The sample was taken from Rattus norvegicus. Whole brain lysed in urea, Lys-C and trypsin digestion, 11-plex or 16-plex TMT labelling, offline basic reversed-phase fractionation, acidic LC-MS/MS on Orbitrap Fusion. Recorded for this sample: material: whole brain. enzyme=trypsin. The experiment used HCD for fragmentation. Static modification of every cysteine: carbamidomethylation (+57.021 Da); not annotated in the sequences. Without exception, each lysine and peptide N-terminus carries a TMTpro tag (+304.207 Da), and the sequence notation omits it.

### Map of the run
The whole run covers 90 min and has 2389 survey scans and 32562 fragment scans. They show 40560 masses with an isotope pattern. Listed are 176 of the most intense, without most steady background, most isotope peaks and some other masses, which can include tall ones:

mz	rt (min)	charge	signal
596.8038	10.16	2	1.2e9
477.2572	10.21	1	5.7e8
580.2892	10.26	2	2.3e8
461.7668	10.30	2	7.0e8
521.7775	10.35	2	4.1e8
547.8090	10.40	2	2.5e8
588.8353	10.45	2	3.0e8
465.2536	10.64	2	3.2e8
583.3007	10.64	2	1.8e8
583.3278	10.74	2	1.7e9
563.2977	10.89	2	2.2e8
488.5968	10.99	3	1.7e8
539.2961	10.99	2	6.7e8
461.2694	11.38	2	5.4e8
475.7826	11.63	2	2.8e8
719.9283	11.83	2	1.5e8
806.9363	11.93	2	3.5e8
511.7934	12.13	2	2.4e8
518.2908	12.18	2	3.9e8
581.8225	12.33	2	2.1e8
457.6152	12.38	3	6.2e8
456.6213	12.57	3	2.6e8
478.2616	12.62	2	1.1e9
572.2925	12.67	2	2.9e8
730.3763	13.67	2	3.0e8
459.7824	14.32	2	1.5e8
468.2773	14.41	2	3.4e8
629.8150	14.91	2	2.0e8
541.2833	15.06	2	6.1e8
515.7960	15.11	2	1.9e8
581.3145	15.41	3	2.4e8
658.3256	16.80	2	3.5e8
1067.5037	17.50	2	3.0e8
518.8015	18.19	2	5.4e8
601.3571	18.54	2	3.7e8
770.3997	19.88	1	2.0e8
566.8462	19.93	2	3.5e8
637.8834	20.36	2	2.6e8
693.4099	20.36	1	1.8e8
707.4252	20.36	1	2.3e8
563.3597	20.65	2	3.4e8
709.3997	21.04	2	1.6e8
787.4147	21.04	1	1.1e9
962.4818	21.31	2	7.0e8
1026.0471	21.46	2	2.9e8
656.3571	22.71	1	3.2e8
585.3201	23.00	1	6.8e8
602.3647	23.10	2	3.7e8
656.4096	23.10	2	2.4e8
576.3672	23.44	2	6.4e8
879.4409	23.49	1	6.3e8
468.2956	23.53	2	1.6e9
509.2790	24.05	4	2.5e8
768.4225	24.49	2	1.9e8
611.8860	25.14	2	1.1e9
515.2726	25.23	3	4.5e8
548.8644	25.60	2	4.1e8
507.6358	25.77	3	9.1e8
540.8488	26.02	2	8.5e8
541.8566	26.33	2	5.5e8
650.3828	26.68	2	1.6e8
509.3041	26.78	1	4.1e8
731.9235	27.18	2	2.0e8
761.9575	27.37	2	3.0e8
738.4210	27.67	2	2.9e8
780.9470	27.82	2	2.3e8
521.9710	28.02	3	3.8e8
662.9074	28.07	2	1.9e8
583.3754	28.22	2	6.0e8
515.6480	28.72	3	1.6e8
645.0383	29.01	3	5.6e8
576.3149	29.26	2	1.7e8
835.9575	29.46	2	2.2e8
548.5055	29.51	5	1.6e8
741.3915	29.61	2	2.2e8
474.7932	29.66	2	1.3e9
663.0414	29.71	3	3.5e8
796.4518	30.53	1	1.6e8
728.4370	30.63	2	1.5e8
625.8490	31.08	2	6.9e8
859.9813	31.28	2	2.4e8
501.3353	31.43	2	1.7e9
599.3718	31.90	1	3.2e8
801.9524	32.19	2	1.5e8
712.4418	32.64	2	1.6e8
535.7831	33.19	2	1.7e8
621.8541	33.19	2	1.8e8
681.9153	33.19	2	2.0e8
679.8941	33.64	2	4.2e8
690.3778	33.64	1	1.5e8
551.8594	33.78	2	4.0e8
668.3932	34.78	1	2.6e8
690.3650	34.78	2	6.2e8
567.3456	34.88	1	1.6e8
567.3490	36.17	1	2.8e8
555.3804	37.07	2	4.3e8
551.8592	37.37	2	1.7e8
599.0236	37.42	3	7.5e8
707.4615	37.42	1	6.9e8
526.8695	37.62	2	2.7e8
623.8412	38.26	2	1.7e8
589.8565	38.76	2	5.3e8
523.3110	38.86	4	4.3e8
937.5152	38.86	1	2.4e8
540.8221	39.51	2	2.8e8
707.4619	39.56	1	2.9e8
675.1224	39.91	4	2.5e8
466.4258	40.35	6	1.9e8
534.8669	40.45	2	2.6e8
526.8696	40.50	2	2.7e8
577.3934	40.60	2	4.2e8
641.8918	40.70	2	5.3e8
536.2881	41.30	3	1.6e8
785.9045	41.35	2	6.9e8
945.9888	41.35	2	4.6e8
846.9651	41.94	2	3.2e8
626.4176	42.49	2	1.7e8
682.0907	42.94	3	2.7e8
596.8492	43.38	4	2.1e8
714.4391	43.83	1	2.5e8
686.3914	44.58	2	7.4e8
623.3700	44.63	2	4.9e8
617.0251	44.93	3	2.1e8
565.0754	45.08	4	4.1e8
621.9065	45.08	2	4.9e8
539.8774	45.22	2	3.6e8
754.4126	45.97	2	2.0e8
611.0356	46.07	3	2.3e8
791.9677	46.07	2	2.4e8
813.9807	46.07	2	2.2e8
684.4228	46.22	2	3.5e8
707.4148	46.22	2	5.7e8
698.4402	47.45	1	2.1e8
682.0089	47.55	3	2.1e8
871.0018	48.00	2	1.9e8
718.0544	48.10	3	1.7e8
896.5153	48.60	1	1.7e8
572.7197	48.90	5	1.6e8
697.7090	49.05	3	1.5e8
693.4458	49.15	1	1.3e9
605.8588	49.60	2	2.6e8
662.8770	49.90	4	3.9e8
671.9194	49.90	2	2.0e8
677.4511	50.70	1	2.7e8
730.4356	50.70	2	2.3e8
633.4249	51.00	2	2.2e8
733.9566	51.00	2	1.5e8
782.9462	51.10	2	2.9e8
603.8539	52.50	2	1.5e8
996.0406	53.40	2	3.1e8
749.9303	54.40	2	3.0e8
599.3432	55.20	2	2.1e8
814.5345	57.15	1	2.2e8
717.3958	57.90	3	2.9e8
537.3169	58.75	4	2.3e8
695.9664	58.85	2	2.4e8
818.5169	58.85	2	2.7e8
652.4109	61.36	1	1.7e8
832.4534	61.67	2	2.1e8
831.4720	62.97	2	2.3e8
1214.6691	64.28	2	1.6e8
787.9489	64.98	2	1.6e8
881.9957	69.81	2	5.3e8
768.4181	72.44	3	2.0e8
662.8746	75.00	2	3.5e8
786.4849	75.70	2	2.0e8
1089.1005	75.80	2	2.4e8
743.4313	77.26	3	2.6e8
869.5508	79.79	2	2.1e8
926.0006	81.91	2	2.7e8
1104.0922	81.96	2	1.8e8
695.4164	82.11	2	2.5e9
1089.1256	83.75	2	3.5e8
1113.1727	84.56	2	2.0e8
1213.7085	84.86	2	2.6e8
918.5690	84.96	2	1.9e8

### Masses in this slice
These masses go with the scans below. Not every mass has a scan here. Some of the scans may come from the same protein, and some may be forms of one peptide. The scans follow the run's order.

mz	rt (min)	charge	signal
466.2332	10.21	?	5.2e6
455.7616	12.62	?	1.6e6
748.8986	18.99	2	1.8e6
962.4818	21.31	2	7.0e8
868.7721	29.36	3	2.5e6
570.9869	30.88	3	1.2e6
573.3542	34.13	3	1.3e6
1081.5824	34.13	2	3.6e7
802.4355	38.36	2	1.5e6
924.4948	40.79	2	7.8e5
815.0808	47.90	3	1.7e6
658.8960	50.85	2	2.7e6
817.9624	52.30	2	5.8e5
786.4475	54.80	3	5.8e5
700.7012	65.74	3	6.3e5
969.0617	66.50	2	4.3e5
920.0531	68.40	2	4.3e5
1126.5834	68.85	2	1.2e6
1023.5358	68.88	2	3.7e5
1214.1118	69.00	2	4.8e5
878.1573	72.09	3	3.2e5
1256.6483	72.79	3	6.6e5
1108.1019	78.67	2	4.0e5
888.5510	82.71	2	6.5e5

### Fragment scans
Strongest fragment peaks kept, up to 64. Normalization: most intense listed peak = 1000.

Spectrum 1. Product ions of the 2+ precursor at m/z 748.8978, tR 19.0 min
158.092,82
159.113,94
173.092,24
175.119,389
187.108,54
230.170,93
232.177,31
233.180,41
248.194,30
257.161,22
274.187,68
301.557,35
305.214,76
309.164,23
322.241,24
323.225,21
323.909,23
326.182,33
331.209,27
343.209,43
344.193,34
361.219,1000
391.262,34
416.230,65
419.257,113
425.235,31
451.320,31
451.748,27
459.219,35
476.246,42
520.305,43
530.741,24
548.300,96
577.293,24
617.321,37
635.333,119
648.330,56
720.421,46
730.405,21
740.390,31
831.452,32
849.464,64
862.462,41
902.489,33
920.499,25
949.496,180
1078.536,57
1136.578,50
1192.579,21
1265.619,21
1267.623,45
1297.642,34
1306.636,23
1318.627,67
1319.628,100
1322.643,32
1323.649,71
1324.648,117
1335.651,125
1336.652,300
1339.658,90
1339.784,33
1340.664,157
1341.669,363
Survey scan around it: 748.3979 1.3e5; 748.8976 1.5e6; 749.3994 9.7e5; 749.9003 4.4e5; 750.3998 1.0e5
Annotation: y1 at 175.119 | y2 at 274.187 | y3 at 361.219 | y4 at 476.246 | y5 at 577.293 | y6 at 648.330 | y8 at 862.462 | y9 at 949.496 | y10 at 1078.536 | b1 at 419.257 | b2 at 548.300 | b3 at 635.333 | b5 at 849.464 | b6 at 920.499 | b8 at 1136.578 | y1-NH3 at 158.092 | y2-NH3 at 257.161 | y3-H2O at 343.209 | y3-NH3 at 344.193 | y4-NH3 at 459.219 | b3-H2O at 617.321 | b4-H2O at 730.405 | b5-H2O at 831.452 | b6-H2O at 902.489 | a1 at 391.262 | a2 at 520.305 | precursor-NH3^2 at 740.390 | int SV-CO at 159.113 | int TA at 173.092 | int SV at 187.108 | whole tag at 305.214
Top hit: NESLTATDSVR [confident]

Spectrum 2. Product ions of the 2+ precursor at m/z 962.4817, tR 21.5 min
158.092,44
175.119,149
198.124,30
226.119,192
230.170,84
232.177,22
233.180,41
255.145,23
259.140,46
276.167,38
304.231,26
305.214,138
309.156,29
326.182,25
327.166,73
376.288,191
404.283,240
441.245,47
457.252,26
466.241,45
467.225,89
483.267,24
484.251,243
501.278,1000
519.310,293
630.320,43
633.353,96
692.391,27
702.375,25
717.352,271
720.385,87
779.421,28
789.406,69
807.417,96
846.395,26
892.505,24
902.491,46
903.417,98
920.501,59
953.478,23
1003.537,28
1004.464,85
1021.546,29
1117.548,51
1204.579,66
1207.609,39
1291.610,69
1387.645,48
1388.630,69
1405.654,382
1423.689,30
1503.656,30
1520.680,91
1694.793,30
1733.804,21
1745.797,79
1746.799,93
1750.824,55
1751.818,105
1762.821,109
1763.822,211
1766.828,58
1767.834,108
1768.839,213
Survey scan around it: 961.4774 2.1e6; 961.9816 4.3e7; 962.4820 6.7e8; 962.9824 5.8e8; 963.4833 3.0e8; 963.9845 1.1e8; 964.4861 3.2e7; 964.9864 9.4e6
Annotation: y1 at 175.119 | y2 at 276.167 | y4 at 501.278 | y5 at 630.320 | y6 at 717.352 | y7 at 846.395 | y8 at 903.417 | y9 at 1004.464 | y10 at 1117.548 | y11 at 1204.579 | y12 at 1291.610 | y13 at 1405.654 | y14 at 1520.680 | b1 at 404.283 | b2 at 519.310 | b3 at 633.353 | b4 at 720.385 | b5 at 807.417 | b6 at 920.501 | b7 at 1021.546 | b9 at 1207.609 | b11 at 1423.689 | y1-NH3 at 158.092 | y2-NH3 at 259.140 | y4-H2O at 483.267 | y4-NH3 at 484.251 | y13-H2O at 1387.645 | y13-NH3 at 1388.630 | y14-NH3 at 1503.656 | b4-H2O at 702.375 | b5-H2O at 789.406 | b6-H2O at 902.491 | b7-H2O at 1003.537 | a1 at 376.288 | a4 at 692.391 | a5 at 779.421 | a6 at 892.505 | precursor-H2O^2 at 953.478 | int PQ-CO at 198.124 | int PQ at 226.119 | int PQT-H2O at 309.156 | int PQT at 327.166 | whole tag at 305.214
Top hit: VDNSSLTGESEPQTR [confident]

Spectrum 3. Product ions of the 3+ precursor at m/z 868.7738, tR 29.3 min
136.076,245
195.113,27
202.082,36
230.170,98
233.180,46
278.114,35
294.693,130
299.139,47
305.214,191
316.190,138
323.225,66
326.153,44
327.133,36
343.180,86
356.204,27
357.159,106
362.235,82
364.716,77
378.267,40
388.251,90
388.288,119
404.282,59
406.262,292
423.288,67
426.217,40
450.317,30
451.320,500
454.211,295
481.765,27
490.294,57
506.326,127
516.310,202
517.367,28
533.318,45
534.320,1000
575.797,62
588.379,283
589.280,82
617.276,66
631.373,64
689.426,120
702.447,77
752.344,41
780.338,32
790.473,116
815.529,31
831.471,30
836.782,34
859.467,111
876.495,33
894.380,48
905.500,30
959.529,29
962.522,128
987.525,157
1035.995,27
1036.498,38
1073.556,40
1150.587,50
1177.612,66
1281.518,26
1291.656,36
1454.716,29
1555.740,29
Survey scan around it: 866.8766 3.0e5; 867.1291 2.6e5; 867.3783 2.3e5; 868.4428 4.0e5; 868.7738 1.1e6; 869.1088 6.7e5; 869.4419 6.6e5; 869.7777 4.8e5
Annotation: y1 at 451.320 | y2 at 588.379 | y2^2 at 294.693 | y3 at 689.426 | y4 at 790.473 | y5 at 905.500 | y6 at 962.522 | y6^2 at 481.765 | y8 at 1177.612 | y9 at 1291.656 | y10 at 1454.716 | y15^2 at 1035.995 | b1 at 406.262 | b2 at 534.320 | b3 at 631.373 | b5 at 859.467 | b6 at 987.525 | b7 at 1150.587 | y7-NH3 at 1073.556 | b2-H2O at 516.310 | a1 at 378.267 | a2 at 506.326 | a5 at 831.471 | a6 at 959.529 | int PP at 195.113 | int NS at 202.082 | int YN at 278.114 | int YY-CO at 299.139 | int PPM at 326.153 | int YY at 327.133 | int PMQ at 357.159 | int QPPM at 454.211 | int PPMQY at 617.276 | int PPMQYY at 780.338 | immonium Y at 136.076 | whole tag at 305.214 | y15^2+i at 1036.498
Top hit: TQPPMQYYNSQGDTTHK [confident]

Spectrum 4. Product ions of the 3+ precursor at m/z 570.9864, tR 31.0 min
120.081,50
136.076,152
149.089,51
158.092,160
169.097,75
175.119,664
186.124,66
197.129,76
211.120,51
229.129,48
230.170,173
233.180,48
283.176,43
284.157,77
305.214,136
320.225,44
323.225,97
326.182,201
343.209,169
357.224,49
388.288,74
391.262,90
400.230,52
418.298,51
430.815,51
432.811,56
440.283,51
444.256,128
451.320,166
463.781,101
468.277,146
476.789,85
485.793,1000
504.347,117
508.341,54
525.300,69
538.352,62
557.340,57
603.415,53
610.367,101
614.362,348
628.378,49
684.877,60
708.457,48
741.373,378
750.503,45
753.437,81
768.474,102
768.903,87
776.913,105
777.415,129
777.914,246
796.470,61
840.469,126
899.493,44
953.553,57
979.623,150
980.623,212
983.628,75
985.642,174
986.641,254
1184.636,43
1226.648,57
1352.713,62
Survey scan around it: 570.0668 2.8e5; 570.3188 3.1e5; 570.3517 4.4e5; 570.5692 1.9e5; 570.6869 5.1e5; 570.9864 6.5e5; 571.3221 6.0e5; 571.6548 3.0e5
Annotation: y1 at 175.119 | y3 at 343.209 | y4 at 444.256 | y5 at 557.340 | y6 at 614.362 | y9^2 at 485.793 | b1 at 468.277 | b2 at 525.300 | b4 at 741.373 | b10^2 at 684.877 | y1-NH3 at 158.092 | y2-NH3 at 229.129 | y3-NH3 at 326.182 | y7-NH3 at 753.437 | y8-NH3 at 840.469 | y9-NH3 at 953.553 | y9-H2O^2 at 476.789 | y12-NH3 at 1226.648 | a1 at 440.283 | int PA at 169.097 | int LSR at 357.224 | immonium Y at 136.076 | whole tag at 305.214
Top hit: YGTDLSRGLTPAR [confident]

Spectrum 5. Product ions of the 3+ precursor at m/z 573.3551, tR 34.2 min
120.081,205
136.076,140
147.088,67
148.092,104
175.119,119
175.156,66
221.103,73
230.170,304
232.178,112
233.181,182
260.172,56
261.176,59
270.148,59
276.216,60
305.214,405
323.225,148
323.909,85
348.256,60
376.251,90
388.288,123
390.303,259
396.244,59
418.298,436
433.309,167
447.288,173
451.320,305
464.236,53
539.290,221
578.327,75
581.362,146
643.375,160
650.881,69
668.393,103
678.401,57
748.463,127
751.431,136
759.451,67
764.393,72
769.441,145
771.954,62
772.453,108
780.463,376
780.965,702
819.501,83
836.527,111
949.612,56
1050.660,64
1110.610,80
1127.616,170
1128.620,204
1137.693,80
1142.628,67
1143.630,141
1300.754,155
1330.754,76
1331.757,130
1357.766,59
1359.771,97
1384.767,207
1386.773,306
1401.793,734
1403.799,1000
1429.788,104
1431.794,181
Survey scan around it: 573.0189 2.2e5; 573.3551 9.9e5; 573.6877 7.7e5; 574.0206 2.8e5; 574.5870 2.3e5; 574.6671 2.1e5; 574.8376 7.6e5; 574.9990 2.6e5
Annotation: y1 at 451.320 | y5 at 836.527 | y6 at 949.612 | y7 at 1050.660 | y8 at 1137.693 | y9 at 1300.754 | y9^2 at 650.881 | b1 at 418.298 | b2 at 581.362 | b3 at 668.393 | b4 at 769.441 | y1-H2O at 433.309 | y4-NH3 at 748.463 | y5-NH3 at 819.501 | b4-H2O at 751.431 | a1 at 390.303 | immonium Y at 136.076 | whole tag at 305.214
Top hit: IYSTLAGTRK [confident]

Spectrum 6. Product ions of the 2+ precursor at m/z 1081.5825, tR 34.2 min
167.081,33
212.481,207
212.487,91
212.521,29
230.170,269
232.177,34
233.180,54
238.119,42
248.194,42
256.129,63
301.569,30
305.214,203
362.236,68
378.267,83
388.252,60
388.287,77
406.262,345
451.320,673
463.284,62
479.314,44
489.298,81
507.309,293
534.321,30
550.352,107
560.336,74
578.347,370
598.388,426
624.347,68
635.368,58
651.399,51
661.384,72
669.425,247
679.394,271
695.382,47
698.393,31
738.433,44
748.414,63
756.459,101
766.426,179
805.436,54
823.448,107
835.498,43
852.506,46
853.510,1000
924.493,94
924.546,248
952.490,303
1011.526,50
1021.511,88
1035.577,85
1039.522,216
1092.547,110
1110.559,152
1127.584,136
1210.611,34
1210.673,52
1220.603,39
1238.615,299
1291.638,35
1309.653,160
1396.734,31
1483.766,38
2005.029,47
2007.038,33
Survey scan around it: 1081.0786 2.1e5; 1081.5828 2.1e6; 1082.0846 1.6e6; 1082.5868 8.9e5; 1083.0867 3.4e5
Annotation: y1 at 451.320 | y2 at 598.388 | y3 at 669.425 | y4 at 756.459 | y5 at 853.510 | y6 at 924.546 | y9 at 1210.673 | y11 at 1396.734 | y12 at 1483.766 | b1 at 406.262 | b2 at 507.309 | b3 at 578.347 | b4 at 679.394 | b5 at 766.426 | b6 at 823.448 | b7 at 952.490 | b8 at 1039.522 | b9 at 1110.559 | b10 at 1238.615 | b11 at 1309.653 | y5-H2O at 835.498 | y7-NH3 at 1035.577 | b2-H2O at 489.298 | b3-H2O at 560.336 | b4-H2O at 661.384 | b5-H2O at 748.414 | b6-H2O at 805.436 | b8-H2O at 1021.511 | b9-H2O at 1092.547 | b10-H2O at 1220.603 | b11-H2O at 1291.638 | a1 at 378.267 | a2 at 479.314 | a3 at 550.352 | a4 at 651.399 | a5 at 738.433 | a7 at 924.493 | a8 at 1011.526 | int APS-H2O at 238.119 | int APS at 256.129 | whole tag at 305.214
Top hit: TTATSGESAQAPSAFK [confident]

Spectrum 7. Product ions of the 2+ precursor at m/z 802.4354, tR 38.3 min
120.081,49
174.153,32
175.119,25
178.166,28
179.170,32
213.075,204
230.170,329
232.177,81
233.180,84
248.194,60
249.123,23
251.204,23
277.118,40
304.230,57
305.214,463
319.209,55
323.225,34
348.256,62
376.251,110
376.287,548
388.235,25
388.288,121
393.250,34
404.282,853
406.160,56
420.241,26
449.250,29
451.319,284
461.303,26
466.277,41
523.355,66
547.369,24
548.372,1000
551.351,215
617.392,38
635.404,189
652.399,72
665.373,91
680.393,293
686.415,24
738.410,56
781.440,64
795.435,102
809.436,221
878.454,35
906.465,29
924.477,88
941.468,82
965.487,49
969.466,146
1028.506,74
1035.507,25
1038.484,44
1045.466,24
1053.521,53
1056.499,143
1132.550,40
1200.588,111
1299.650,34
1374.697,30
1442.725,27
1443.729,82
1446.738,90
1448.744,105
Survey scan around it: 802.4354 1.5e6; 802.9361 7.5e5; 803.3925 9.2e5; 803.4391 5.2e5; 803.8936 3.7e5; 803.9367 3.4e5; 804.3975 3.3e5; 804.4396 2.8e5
Annotation: y1 at 451.319 | y2 at 548.372 | y3 at 635.404 | y4 at 795.435 | y5 at 924.477 | y6 at 1053.521 | y7 at 1200.588 | b1 at 404.282 | b2 at 551.351 | b3 at 680.393 | b4 at 809.436 | b5 at 969.466 | b6 at 1056.499 | y3-H2O at 617.392 | y5-H2O at 906.465 | y6-H2O at 1035.507 | b6-H2O at 1038.484 | a1 at 376.287 | a2 at 523.355 | a3 at 652.399 | a4 at 781.440 | a5 at 941.468 | a6 at 1028.506 | int FE-CO at 249.123 | int FE at 277.118 | int FEE at 406.160 | immonium F at 120.081 | whole tag at 305.214
Top hit: VFEECSPK [confident]

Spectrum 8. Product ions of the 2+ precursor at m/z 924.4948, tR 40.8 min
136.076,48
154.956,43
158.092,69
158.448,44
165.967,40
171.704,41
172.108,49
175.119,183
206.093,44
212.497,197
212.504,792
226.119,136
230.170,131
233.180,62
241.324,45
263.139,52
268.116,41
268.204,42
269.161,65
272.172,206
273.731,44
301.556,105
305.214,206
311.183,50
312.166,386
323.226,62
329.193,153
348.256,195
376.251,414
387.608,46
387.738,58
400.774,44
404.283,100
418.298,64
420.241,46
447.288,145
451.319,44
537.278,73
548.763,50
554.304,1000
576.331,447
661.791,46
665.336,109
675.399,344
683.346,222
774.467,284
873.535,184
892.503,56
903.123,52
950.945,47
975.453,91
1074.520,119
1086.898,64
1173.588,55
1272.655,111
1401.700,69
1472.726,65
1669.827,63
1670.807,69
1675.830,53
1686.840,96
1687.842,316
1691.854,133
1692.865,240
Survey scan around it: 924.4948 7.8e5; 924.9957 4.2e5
Annotation: y1 at 175.119 | y3 at 329.193 | y5 at 554.304 | y6 at 683.346 | y8 at 975.453 | y9 at 1074.520 | y10 at 1173.588 | y11 at 1272.655 | y12 at 1401.700 | y13 at 1472.726 | b1 at 376.251 | b2 at 447.288 | b3 at 576.331 | b4 at 675.399 | b5 at 774.467 | b6 at 873.535 | y1-NH3 at 158.092 | y3-H2O at 311.183 | y3-NH3 at 312.166 | y5-NH3 at 537.278 | y6-H2O at 665.336 | a1 at 348.256 | int PQ at 226.119 | int VY at 263.139 | immonium Y at 136.076 | whole tag at 305.214
Top hit: AAEVVVYEEPQPGR [confident]

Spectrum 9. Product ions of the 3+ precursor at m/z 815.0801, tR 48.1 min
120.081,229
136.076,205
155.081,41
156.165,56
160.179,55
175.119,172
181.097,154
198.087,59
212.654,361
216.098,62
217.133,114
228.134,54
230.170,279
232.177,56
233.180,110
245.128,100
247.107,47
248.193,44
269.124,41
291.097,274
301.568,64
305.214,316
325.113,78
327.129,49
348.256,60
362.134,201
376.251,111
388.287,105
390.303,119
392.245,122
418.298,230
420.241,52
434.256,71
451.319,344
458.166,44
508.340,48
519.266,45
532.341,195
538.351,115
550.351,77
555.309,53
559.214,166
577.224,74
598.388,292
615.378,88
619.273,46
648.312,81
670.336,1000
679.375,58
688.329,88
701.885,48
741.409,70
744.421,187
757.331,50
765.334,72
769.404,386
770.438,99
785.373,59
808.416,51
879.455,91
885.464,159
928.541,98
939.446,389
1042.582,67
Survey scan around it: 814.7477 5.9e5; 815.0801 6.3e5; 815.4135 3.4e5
Annotation: y1 at 451.319 | y2 at 598.388 | y4 at 770.438 | y5 at 885.464 | b1 at 418.298 | b2 at 532.341 | b3 at 679.375 | b4 at 808.416 | b5 at 879.455 | b3-CH4SO at 615.378 | b4-CH4SO at 744.421 | b6-CH4SO at 928.541 | b7-CH4SO at 1042.582 | a1 at 390.303 | immonium F at 120.081 | immonium Y at 136.076 | whole tag at 305.214
Top hit: LNM[+15.9949]EAINYM[+15.9949]AADGDFK [fairly confident]

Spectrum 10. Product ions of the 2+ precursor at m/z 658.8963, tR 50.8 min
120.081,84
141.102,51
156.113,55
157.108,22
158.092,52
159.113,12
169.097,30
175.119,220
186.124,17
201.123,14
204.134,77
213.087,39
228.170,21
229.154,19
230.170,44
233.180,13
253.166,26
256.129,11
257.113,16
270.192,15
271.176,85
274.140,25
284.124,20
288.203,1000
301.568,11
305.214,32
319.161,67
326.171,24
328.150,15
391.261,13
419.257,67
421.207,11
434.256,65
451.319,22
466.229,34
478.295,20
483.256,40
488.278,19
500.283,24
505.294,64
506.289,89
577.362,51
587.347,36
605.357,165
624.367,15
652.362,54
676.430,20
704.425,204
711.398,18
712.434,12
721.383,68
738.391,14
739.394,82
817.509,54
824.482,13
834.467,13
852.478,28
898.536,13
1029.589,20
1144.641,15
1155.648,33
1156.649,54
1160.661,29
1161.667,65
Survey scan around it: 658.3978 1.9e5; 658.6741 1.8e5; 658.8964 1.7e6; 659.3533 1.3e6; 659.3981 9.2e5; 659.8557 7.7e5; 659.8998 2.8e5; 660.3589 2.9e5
Annotation: y1 at 175.119 | y2 at 288.203 | y4 at 500.283 | y6 at 712.434 | y8 at 898.536 | b1 at 419.257 | b2 at 506.289 | b3 at 605.357 | b4 at 704.425 | b5 at 817.509 | b7 at 1029.589 | y1-H2O at 157.108 | y1-NH3 at 158.092 | y2-H2O at 270.192 | y2-NH3 at 271.176 | y4-NH3 at 483.256 | b2-H2O at 488.278 | b3-H2O at 587.347 | a1 at 391.261 | a2 at 478.295 | a3 at 577.362 | a4 at 676.430 | int PD at 213.087 | int IPD at 326.171 | whole tag at 305.214
Top hit: NSVVIPDLR [confident]

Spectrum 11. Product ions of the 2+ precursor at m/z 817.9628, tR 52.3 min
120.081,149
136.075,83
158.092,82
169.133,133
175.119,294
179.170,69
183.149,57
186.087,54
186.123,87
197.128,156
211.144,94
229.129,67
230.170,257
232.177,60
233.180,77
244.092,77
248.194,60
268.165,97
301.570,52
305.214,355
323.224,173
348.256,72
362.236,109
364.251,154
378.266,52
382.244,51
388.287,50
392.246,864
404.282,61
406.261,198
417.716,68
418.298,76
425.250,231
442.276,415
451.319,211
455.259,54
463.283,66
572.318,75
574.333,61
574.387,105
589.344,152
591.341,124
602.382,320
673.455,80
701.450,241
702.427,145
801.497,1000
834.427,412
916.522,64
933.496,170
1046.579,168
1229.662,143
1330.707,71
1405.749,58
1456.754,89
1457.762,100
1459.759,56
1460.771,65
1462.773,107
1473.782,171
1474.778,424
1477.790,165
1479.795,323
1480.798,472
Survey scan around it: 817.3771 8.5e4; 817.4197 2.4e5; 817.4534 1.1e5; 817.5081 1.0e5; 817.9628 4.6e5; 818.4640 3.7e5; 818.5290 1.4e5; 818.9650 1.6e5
Annotation: y1 at 175.119 | y4 at 442.276 | y5 at 589.344 | y6 at 702.427 | y7 at 801.497 | y8 at 916.522 | y11 at 1229.662 | b1 at 406.261 | b2 at 463.283 | b3 at 591.341 | b5 at 834.427 | b6 at 933.496 | b7 at 1046.579 | y1-NH3 at 158.092 | y2-NH3 at 229.129 | y4-NH3 at 425.250 | y5-NH3 at 572.318 | a1 at 378.266 | int PVA at 268.165 | immonium F at 120.081 | whole tag at 305.214
Top hit: TGQQDVLFPVAR [confident]

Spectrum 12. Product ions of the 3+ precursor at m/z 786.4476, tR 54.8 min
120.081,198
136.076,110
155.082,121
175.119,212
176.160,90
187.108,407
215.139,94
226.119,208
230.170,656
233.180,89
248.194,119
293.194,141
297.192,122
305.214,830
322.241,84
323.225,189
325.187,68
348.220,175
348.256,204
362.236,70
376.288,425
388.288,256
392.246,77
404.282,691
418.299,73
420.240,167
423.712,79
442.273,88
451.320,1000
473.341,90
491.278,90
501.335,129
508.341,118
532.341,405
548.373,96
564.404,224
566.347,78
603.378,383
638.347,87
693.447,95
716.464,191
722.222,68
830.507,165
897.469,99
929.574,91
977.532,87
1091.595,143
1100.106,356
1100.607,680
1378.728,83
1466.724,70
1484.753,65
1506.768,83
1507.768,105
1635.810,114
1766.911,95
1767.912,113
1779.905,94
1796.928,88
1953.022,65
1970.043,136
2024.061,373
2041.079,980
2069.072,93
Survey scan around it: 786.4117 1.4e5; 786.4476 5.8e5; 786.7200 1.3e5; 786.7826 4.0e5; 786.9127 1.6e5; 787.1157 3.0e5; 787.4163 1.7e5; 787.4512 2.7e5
Annotation: y1 at 451.320 | y2 at 564.404 | y3 at 693.447 | y14^2 at 977.532 | b1 at 404.282 | b2 at 532.341 | b3 at 603.378 | b4 at 716.464 | b5 at 830.507 | b6 at 929.574 | b13^2 at 897.469 | a1 at 376.288 | immonium F at 120.081 | whole tag at 305.214
Top hit: VQAINVSSRFEEEIK [confident]

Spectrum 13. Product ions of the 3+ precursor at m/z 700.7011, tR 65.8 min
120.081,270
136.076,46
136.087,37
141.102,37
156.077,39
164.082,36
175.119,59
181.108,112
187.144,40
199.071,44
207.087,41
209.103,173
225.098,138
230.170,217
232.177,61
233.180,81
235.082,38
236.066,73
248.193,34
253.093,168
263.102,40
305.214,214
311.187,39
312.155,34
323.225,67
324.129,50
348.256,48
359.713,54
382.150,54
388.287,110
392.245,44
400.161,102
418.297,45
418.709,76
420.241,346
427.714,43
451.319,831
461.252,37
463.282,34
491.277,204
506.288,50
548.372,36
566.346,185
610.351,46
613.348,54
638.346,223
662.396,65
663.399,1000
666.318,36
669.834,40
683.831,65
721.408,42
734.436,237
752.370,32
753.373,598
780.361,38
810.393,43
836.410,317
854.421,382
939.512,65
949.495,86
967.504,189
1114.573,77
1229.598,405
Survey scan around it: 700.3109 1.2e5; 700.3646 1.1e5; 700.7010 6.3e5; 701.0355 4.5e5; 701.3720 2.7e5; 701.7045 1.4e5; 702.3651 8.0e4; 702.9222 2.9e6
Annotation: y1 at 451.319 | y2 at 566.346 | y3 at 663.399 | y4 at 734.436 | b1 at 420.241 | b2 at 491.277 | b3 at 638.346 | b4 at 753.373 | b5 at 854.421 | b6 at 967.504 | b7 at 1114.573 | b8 at 1229.598 | b9^2 at 683.831 | b5-H2O at 836.410 | b6-H2O at 949.495 | a1 at 392.245 | a2 at 463.282 | a3 at 610.351 | a6 at 939.512 | int HA-CO at 181.108 | int HA at 209.103 | int DH-CO at 225.098 | int DH at 253.093 | int FD at 263.102 | int DHA at 324.129 | int FDH at 400.161 | immonium F at 120.081 | whole tag at 305.214
Top hit: DAFDTLFDHAPDK [confident]

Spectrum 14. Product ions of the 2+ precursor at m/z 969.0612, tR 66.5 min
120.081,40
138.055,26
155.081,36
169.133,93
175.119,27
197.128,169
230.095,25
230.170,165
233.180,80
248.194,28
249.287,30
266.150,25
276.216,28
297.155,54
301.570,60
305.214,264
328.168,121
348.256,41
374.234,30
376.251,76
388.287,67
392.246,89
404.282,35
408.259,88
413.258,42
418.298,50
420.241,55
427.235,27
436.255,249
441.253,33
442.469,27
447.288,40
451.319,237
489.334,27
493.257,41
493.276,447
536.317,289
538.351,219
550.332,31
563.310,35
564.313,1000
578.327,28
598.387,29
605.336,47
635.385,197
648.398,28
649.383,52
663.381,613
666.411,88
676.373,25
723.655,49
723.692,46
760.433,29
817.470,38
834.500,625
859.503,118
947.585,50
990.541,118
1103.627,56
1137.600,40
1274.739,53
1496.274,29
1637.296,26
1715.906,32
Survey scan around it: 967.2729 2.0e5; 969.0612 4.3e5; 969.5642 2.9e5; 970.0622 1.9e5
Annotation: y1 at 451.319 | y2 at 538.351 | y3 at 666.411 | y5 at 834.500 | y6 at 947.585 | y9 at 1274.739 | b1 at 436.255 | b2 at 493.276 | b3 at 564.313 | b4 at 663.381 | b5 at 760.433 | b6 at 859.503 | b7 at 990.541 | b8 at 1103.627 | y3-H2O at 648.398 | y3-NH3 at 649.383 | y5-NH3 at 817.470 | a1 at 408.259 | a3 at 536.317 | a4 at 635.385 | int VP-CO at 169.133 | int VP at 197.128 | int PAQ at 297.155 | int PVM at 328.168 | int VPVM at 427.235 | int PVMI at 441.253 | whole tag at 305.214
Top hit: MGAVPVMIPAQSK [confident]

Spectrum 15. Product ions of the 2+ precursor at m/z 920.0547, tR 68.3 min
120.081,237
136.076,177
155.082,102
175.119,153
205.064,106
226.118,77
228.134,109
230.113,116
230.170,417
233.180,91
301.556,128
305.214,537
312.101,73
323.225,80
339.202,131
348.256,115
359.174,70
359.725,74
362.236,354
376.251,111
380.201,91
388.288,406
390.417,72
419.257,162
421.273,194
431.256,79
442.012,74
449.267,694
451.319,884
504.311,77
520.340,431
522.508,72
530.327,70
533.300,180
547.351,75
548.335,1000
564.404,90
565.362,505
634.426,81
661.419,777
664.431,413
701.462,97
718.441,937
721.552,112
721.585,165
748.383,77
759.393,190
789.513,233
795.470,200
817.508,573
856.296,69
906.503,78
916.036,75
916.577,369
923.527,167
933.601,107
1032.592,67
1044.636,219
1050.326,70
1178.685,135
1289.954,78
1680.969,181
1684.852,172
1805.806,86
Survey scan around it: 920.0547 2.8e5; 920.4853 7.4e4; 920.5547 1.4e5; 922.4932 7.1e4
Annotation: y1 at 451.319 | y2 at 565.362 | y3 at 664.431 | y4 at 795.470 | y5 at 923.527 | y8 at 1178.685 | b1 at 362.236 | b2 at 449.267 | b3 at 548.335 | b4 at 661.419 | b5 at 718.441 | b6 at 817.508 | b7 at 916.577 | b8 at 1044.636 | y2-H2O at 547.351 | y5-NH3 at 906.503 | b2-H2O at 431.256 | b3-H2O at 530.327 | a2 at 421.273 | a3 at 520.340 | a6 at 789.513 | int VQ at 228.134 | int VQM at 359.174 | whole tag at 305.214
Top hit: GSVIGVVQMVNK [confident]

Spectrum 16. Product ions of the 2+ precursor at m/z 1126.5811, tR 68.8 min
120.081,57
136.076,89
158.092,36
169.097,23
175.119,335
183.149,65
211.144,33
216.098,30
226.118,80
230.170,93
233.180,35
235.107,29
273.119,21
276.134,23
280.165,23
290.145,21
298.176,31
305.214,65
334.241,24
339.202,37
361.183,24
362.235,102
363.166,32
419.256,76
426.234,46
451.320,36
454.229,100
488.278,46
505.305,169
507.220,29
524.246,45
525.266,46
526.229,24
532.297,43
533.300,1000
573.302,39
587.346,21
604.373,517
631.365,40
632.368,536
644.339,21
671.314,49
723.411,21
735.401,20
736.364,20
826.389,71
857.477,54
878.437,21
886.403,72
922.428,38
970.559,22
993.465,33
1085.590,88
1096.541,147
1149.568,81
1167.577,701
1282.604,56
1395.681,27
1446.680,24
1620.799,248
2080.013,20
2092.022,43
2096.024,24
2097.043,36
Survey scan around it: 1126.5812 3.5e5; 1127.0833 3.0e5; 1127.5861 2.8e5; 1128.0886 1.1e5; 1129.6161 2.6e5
Annotation: y1 at 175.119 | y2 at 290.145 | y3 at 361.183 | y4 at 524.246 | y5 at 671.314 | y7 at 886.403 | y9 at 1096.541 | y10 at 1167.577 | y11 at 1282.604 | y12 at 1395.681 | y14 at 1620.799 | b1 at 362.235 | b2 at 419.256 | b3 at 533.300 | b4 at 632.368 | b6 at 857.477 | b7 at 970.559 | b8 at 1085.590 | y1-NH3 at 158.092 | y2-NH3 at 273.119 | y4-NH3 at 507.220 | y10-H2O at 1149.568 | a1 at 334.241 | a3 at 505.305 | a4 at 604.373 | int AP at 169.097 | int PI-CO at 183.149 | int PI at 211.144 | int SQ at 216.098 | int PQ at 226.118 | int YA at 235.107 | int QF at 276.134 | int PIS-H2O at 280.165 | int PIS at 298.176 | int PQL at 339.202 | int SQF at 363.166 | int PISQ at 426.234 | int PQLD at 454.229 | int PQLDA at 525.266 | int SQFY at 526.229 | int PISQF at 573.302 | int PISQFY at 736.364 | immonium F at 120.081 | immonium Y at 136.076 | whole tag at 305.214
Top hit: GGNVPQLDAPISQFYADR [confident]

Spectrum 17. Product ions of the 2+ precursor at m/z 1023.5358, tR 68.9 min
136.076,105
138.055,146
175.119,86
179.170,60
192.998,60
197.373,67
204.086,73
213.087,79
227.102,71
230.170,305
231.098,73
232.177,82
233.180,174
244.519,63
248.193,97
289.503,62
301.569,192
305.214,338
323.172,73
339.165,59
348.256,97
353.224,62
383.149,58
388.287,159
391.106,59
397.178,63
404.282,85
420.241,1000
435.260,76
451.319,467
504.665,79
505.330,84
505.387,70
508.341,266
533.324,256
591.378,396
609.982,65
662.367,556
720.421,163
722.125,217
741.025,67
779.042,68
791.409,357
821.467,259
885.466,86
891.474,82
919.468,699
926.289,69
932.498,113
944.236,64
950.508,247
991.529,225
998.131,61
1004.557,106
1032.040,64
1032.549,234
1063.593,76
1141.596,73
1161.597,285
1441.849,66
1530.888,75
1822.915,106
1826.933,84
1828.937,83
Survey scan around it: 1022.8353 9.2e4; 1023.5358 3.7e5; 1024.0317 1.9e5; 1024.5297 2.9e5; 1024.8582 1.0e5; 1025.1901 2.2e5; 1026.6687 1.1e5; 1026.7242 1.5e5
Annotation: y1 at 451.319 | y2 at 508.341 | y5 at 885.466 | b1 at 420.241 | b2 at 533.324 | b3 at 662.367 | b4 at 791.409 | b5 at 919.468 | b6 at 1032.549 | b7 at 1161.597 | y3-CH4SO at 591.378 | y4-CH4SO at 720.421 | y5-CH4SO at 821.467 | y6-CH4SO at 950.508 | y7-CH4SO at 1063.593 | a2 at 505.330 | a5 at 891.474 | a6 at 1004.557 | precursor-CH4SO^2 at 991.529 | int ET-H2O at 213.087 | int ET at 231.098 | whole tag at 305.214
Top hit: DLEEQIETEM[+15.9949]GK [confident]

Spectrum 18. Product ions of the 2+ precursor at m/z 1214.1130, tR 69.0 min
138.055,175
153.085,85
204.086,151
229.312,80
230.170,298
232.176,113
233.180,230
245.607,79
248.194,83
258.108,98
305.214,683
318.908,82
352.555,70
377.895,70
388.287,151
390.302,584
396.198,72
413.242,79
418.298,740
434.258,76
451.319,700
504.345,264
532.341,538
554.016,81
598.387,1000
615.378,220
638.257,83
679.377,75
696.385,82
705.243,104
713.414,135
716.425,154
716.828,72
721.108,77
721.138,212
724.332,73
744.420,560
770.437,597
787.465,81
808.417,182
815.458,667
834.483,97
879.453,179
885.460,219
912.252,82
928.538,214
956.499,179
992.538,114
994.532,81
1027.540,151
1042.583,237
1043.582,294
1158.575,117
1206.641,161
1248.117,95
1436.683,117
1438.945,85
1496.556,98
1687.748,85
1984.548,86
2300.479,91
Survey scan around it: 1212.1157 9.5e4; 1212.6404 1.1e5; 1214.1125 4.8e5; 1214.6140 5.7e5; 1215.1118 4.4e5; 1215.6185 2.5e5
Compared with scan 9, the neutral mass is about 16.01 Da lighter. The peaks in common include that scan's b2, b3, b4, b5, y1, y2, y4 and y5.
Annotation: y1 at 451.319 | y2 at 598.387 | y3 at 713.414 | y4 at 770.437 | y5 at 885.460 | y6 at 956.499 | y7 at 1027.540 | y8 at 1158.575 | b1 at 418.298 | b2 at 532.341 | b3 at 679.377 | b4 at 808.417 | b5 at 879.453 | b6 at 992.538 | y3-NH3 at 696.385 | b3-CH4SO at 615.378 | b4-CH4SO at 744.420 | b5-CH4SO at 815.458 | b6-CH4SO at 928.538 | b7-CH4SO at 1042.583 | a1 at 390.302 | a2 at 504.345 | int AAD at 258.108 | whole tag at 305.214 | b7-CH4SO+i at 1043.582
Top hit: LNM[+15.9949]EAINYMAADGDFK [confident]

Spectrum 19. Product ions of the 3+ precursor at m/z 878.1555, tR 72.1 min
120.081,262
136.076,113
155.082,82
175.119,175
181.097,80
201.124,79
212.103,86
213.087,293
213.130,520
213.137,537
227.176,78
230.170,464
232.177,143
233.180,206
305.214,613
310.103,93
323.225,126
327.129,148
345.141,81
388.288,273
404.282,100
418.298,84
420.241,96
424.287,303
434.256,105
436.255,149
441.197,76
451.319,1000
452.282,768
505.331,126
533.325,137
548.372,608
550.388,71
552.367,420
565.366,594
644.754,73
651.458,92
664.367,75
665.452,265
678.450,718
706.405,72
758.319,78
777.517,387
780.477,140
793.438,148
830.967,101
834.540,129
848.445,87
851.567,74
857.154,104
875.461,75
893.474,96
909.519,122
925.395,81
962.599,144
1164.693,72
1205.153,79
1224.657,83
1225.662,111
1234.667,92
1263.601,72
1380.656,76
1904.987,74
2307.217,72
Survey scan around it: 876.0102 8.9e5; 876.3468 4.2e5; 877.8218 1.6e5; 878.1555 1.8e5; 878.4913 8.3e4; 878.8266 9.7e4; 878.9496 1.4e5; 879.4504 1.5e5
Annotation: y1 at 451.319 | y2 at 552.367 | y3 at 665.452 | y4 at 780.477 | y5 at 909.519 | y8 at 1224.657 | b1 at 452.282 | b2 at 565.366 | b3 at 678.450 | b4 at 777.517 | b5 at 834.540 | b6 at 962.599 | a1 at 424.287 | int SL at 201.124 | int LL at 227.176 | immonium F at 120.081 | whole tag at 305.214 | y8+i at 1225.662
Top hit: FLLVGQTM[+15.9949]PTSLDEDLTK [fairly confident]

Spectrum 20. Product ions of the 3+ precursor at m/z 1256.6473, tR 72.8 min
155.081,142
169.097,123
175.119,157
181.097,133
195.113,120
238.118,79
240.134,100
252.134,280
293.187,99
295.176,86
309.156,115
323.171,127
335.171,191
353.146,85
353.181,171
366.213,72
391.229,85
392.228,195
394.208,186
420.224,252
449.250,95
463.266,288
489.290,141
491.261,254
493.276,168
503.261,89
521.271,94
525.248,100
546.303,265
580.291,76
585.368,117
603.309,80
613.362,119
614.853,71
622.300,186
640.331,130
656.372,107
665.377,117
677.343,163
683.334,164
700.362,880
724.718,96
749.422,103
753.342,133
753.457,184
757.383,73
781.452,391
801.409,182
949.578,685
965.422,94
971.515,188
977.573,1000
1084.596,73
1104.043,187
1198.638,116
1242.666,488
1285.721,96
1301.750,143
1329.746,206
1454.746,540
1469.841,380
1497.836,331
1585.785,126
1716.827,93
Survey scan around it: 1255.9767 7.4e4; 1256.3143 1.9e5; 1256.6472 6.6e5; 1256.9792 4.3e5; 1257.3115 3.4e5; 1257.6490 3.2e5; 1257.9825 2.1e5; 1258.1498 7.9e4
Annotation: y1 at 175.119 | y5 at 603.309 | y6 at 700.362 | y7 at 801.409 | y9 at 971.515 | y10 at 1084.596 | y12 at 1242.666 | y14 at 1454.746 | y15 at 1585.785 | y16 at 1716.827 | y22^2 at 1104.043 | y6-NH3 at 683.334 | b4-CH4SO at 613.362 | b6-CH4SO at 781.452 | b8-CH4SO at 977.573 | b12-CH4SO at 1329.746 | b14-CH4SO at 1497.836 | int PAA at 240.134 | int PPG at 252.134 | int APPG at 323.171 | int PPGT at 353.181 | int PGPAA at 394.208 | int PAPPG at 420.224 | int PPGPAA at 491.261 | int PPGTPA at 521.271 | int PGPAAM at 525.248
Top hit: GAM[+15.9949]PPAPVPPGTPAPPGPAAMMPDGTLGLTPPTTER [fairly confident]

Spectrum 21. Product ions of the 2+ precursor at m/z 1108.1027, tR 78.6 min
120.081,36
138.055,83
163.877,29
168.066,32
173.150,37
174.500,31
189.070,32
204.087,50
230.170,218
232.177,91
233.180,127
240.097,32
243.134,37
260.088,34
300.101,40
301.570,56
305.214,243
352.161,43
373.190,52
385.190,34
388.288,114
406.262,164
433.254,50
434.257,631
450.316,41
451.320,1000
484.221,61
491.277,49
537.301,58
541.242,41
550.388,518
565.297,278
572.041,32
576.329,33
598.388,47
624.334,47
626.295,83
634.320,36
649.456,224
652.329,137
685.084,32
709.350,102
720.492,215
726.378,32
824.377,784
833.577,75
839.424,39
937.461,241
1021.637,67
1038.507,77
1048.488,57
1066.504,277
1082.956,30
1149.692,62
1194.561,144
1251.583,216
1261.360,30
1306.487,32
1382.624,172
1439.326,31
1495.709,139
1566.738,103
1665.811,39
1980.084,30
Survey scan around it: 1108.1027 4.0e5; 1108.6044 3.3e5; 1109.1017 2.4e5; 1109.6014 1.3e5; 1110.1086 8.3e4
Annotation: y1 at 451.320 | y2 at 550.388 | y3 at 649.456 | y4 at 720.492 | y5 at 833.577 | y7 at 1021.637 | y8 at 1149.692 | b1 at 434.257 | b2 at 565.297 | b3 at 652.329 | b4 at 709.350 | b5 at 824.377 | b6 at 937.461 | b7 at 1066.504 | b8 at 1194.561 | b9 at 1251.583 | b10 at 1382.624 | b11 at 1495.709 | b12 at 1566.738 | b13 at 1665.811 | b3-H2O at 634.320 | b7-H2O at 1048.488 | a1 at 406.262 | a2 at 537.301 | a3 at 624.334 | a7 at 1038.507 | int GM at 189.070 | int LE at 243.134 | int SGD at 260.088 | int GMLA at 373.190 | whole tag at 305.214
Top hit: EMSGDLEQGMLAVVK [confident]

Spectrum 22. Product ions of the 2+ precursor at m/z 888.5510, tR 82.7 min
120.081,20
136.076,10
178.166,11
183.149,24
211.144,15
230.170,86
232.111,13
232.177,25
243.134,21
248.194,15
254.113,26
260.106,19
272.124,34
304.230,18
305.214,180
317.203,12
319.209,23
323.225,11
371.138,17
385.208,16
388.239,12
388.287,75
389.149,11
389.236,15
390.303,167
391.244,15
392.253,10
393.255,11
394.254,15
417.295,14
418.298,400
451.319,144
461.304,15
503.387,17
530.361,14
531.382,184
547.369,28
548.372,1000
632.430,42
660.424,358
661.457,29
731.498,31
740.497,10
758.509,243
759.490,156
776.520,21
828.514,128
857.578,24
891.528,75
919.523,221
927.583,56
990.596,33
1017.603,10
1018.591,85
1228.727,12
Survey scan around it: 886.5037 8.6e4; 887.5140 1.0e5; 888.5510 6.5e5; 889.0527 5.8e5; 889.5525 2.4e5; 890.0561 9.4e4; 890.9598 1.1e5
Annotation: y1 at 451.319 | y2 at 548.372 | y3 at 661.457 | y4 at 758.509 | y5 at 857.578 | y6 at 1017.603 | b1 at 418.298 | b2 at 531.382 | b3 at 660.424 | b4 at 759.490 | b5 at 919.523 | b6 at 1018.591 | b8 at 1228.727 | y2-H2O at 530.361 | y4-H2O at 740.497 | a1 at 390.303 | a2 at 503.387 | a3 at 632.430 | a4 at 731.498 | a5 at 891.528 | a6 at 990.596 | int PL-CO at 183.149 | int PL at 211.144 | int VC-CO at 232.111 | int LE at 243.134 | int VC at 260.106 | int EVC-H2O at 371.138 | int EVC at 389.149 | whole tag at 305.214
Top hit: LLEVCVPLPK [confident]

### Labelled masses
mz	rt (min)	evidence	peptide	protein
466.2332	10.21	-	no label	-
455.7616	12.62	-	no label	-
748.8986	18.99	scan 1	NESLTATDSVR	Sh3pxd2a
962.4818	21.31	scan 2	VDNSSLTGESEPQTR	Atp1a1 (or a close relative)
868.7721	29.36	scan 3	TQPPMQYYNSQGDTTHK	Pkp4
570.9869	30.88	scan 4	YGTDLSRGLTPAR	Atp1a1
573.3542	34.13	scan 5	IYSTLAGTRK	Slc25a12
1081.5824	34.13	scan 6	TTATSGESAQAPSAFK	Map2
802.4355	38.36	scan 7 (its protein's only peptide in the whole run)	VFEECSPK	Fam117b (rests on one peptide)
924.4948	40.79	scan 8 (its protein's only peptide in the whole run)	AAEVVVYEEPQPGR	Tprn (rests on one peptide)
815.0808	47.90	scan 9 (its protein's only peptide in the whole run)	LNM[+15.9949]EAINYM[+15.9949]AADGDFK	Lgals1 (rests on one peptide)
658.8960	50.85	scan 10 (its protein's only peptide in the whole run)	NSVVIPDLR	Robo1 (rests on one peptide)
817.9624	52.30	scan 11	TGQQDVLFPVAR	Aars2
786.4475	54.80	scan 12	VQAINVSSRFEEEIK	Efhd2
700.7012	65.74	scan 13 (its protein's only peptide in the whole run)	DAFDTLFDHAPDK	Parva (rests on one peptide)
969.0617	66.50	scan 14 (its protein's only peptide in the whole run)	MGAVPVMIPAQSK	Cxadr (rests on one peptide)
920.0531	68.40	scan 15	GSVIGVVQMVNK	Pde10a
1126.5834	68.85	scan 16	GGNVPQLDAPISQFYADR	a variant or close relative of Cadps
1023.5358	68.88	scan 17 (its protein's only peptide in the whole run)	DLEEQIETEM[+15.9949]GK	Ccdc22 (rests on one peptide)
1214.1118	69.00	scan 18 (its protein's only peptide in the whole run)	LNM[+15.9949]EAINYMAADGDFK	Lgals1 (rests on one peptide)
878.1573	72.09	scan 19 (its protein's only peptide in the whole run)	FLLVGQTM[+15.9949]PTSLDEDLTK	Usp24 (rests on one peptide)
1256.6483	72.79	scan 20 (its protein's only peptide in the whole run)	GAM[+15.9949]PPAPVPPGTPAPPGPAAMMPDGTLGLTPPTTER	Nono (rests on one peptide)
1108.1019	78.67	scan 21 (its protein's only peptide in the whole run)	EMSGDLEQGMLAVVK	Anxa11 (rests on one peptide)
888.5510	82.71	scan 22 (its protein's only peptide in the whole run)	LLEVCVPLPK	Pikfyve (rests on one peptide)

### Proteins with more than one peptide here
- Scans 2 and 4: 2 peptides of Sodium/potassium-transporting ATPase subunit alpha-1 (Atp1a1, P06685). These scans cover residues 55-67 and 213-227 of its 1023 residues. 1 of the peptides could also come from a close relative.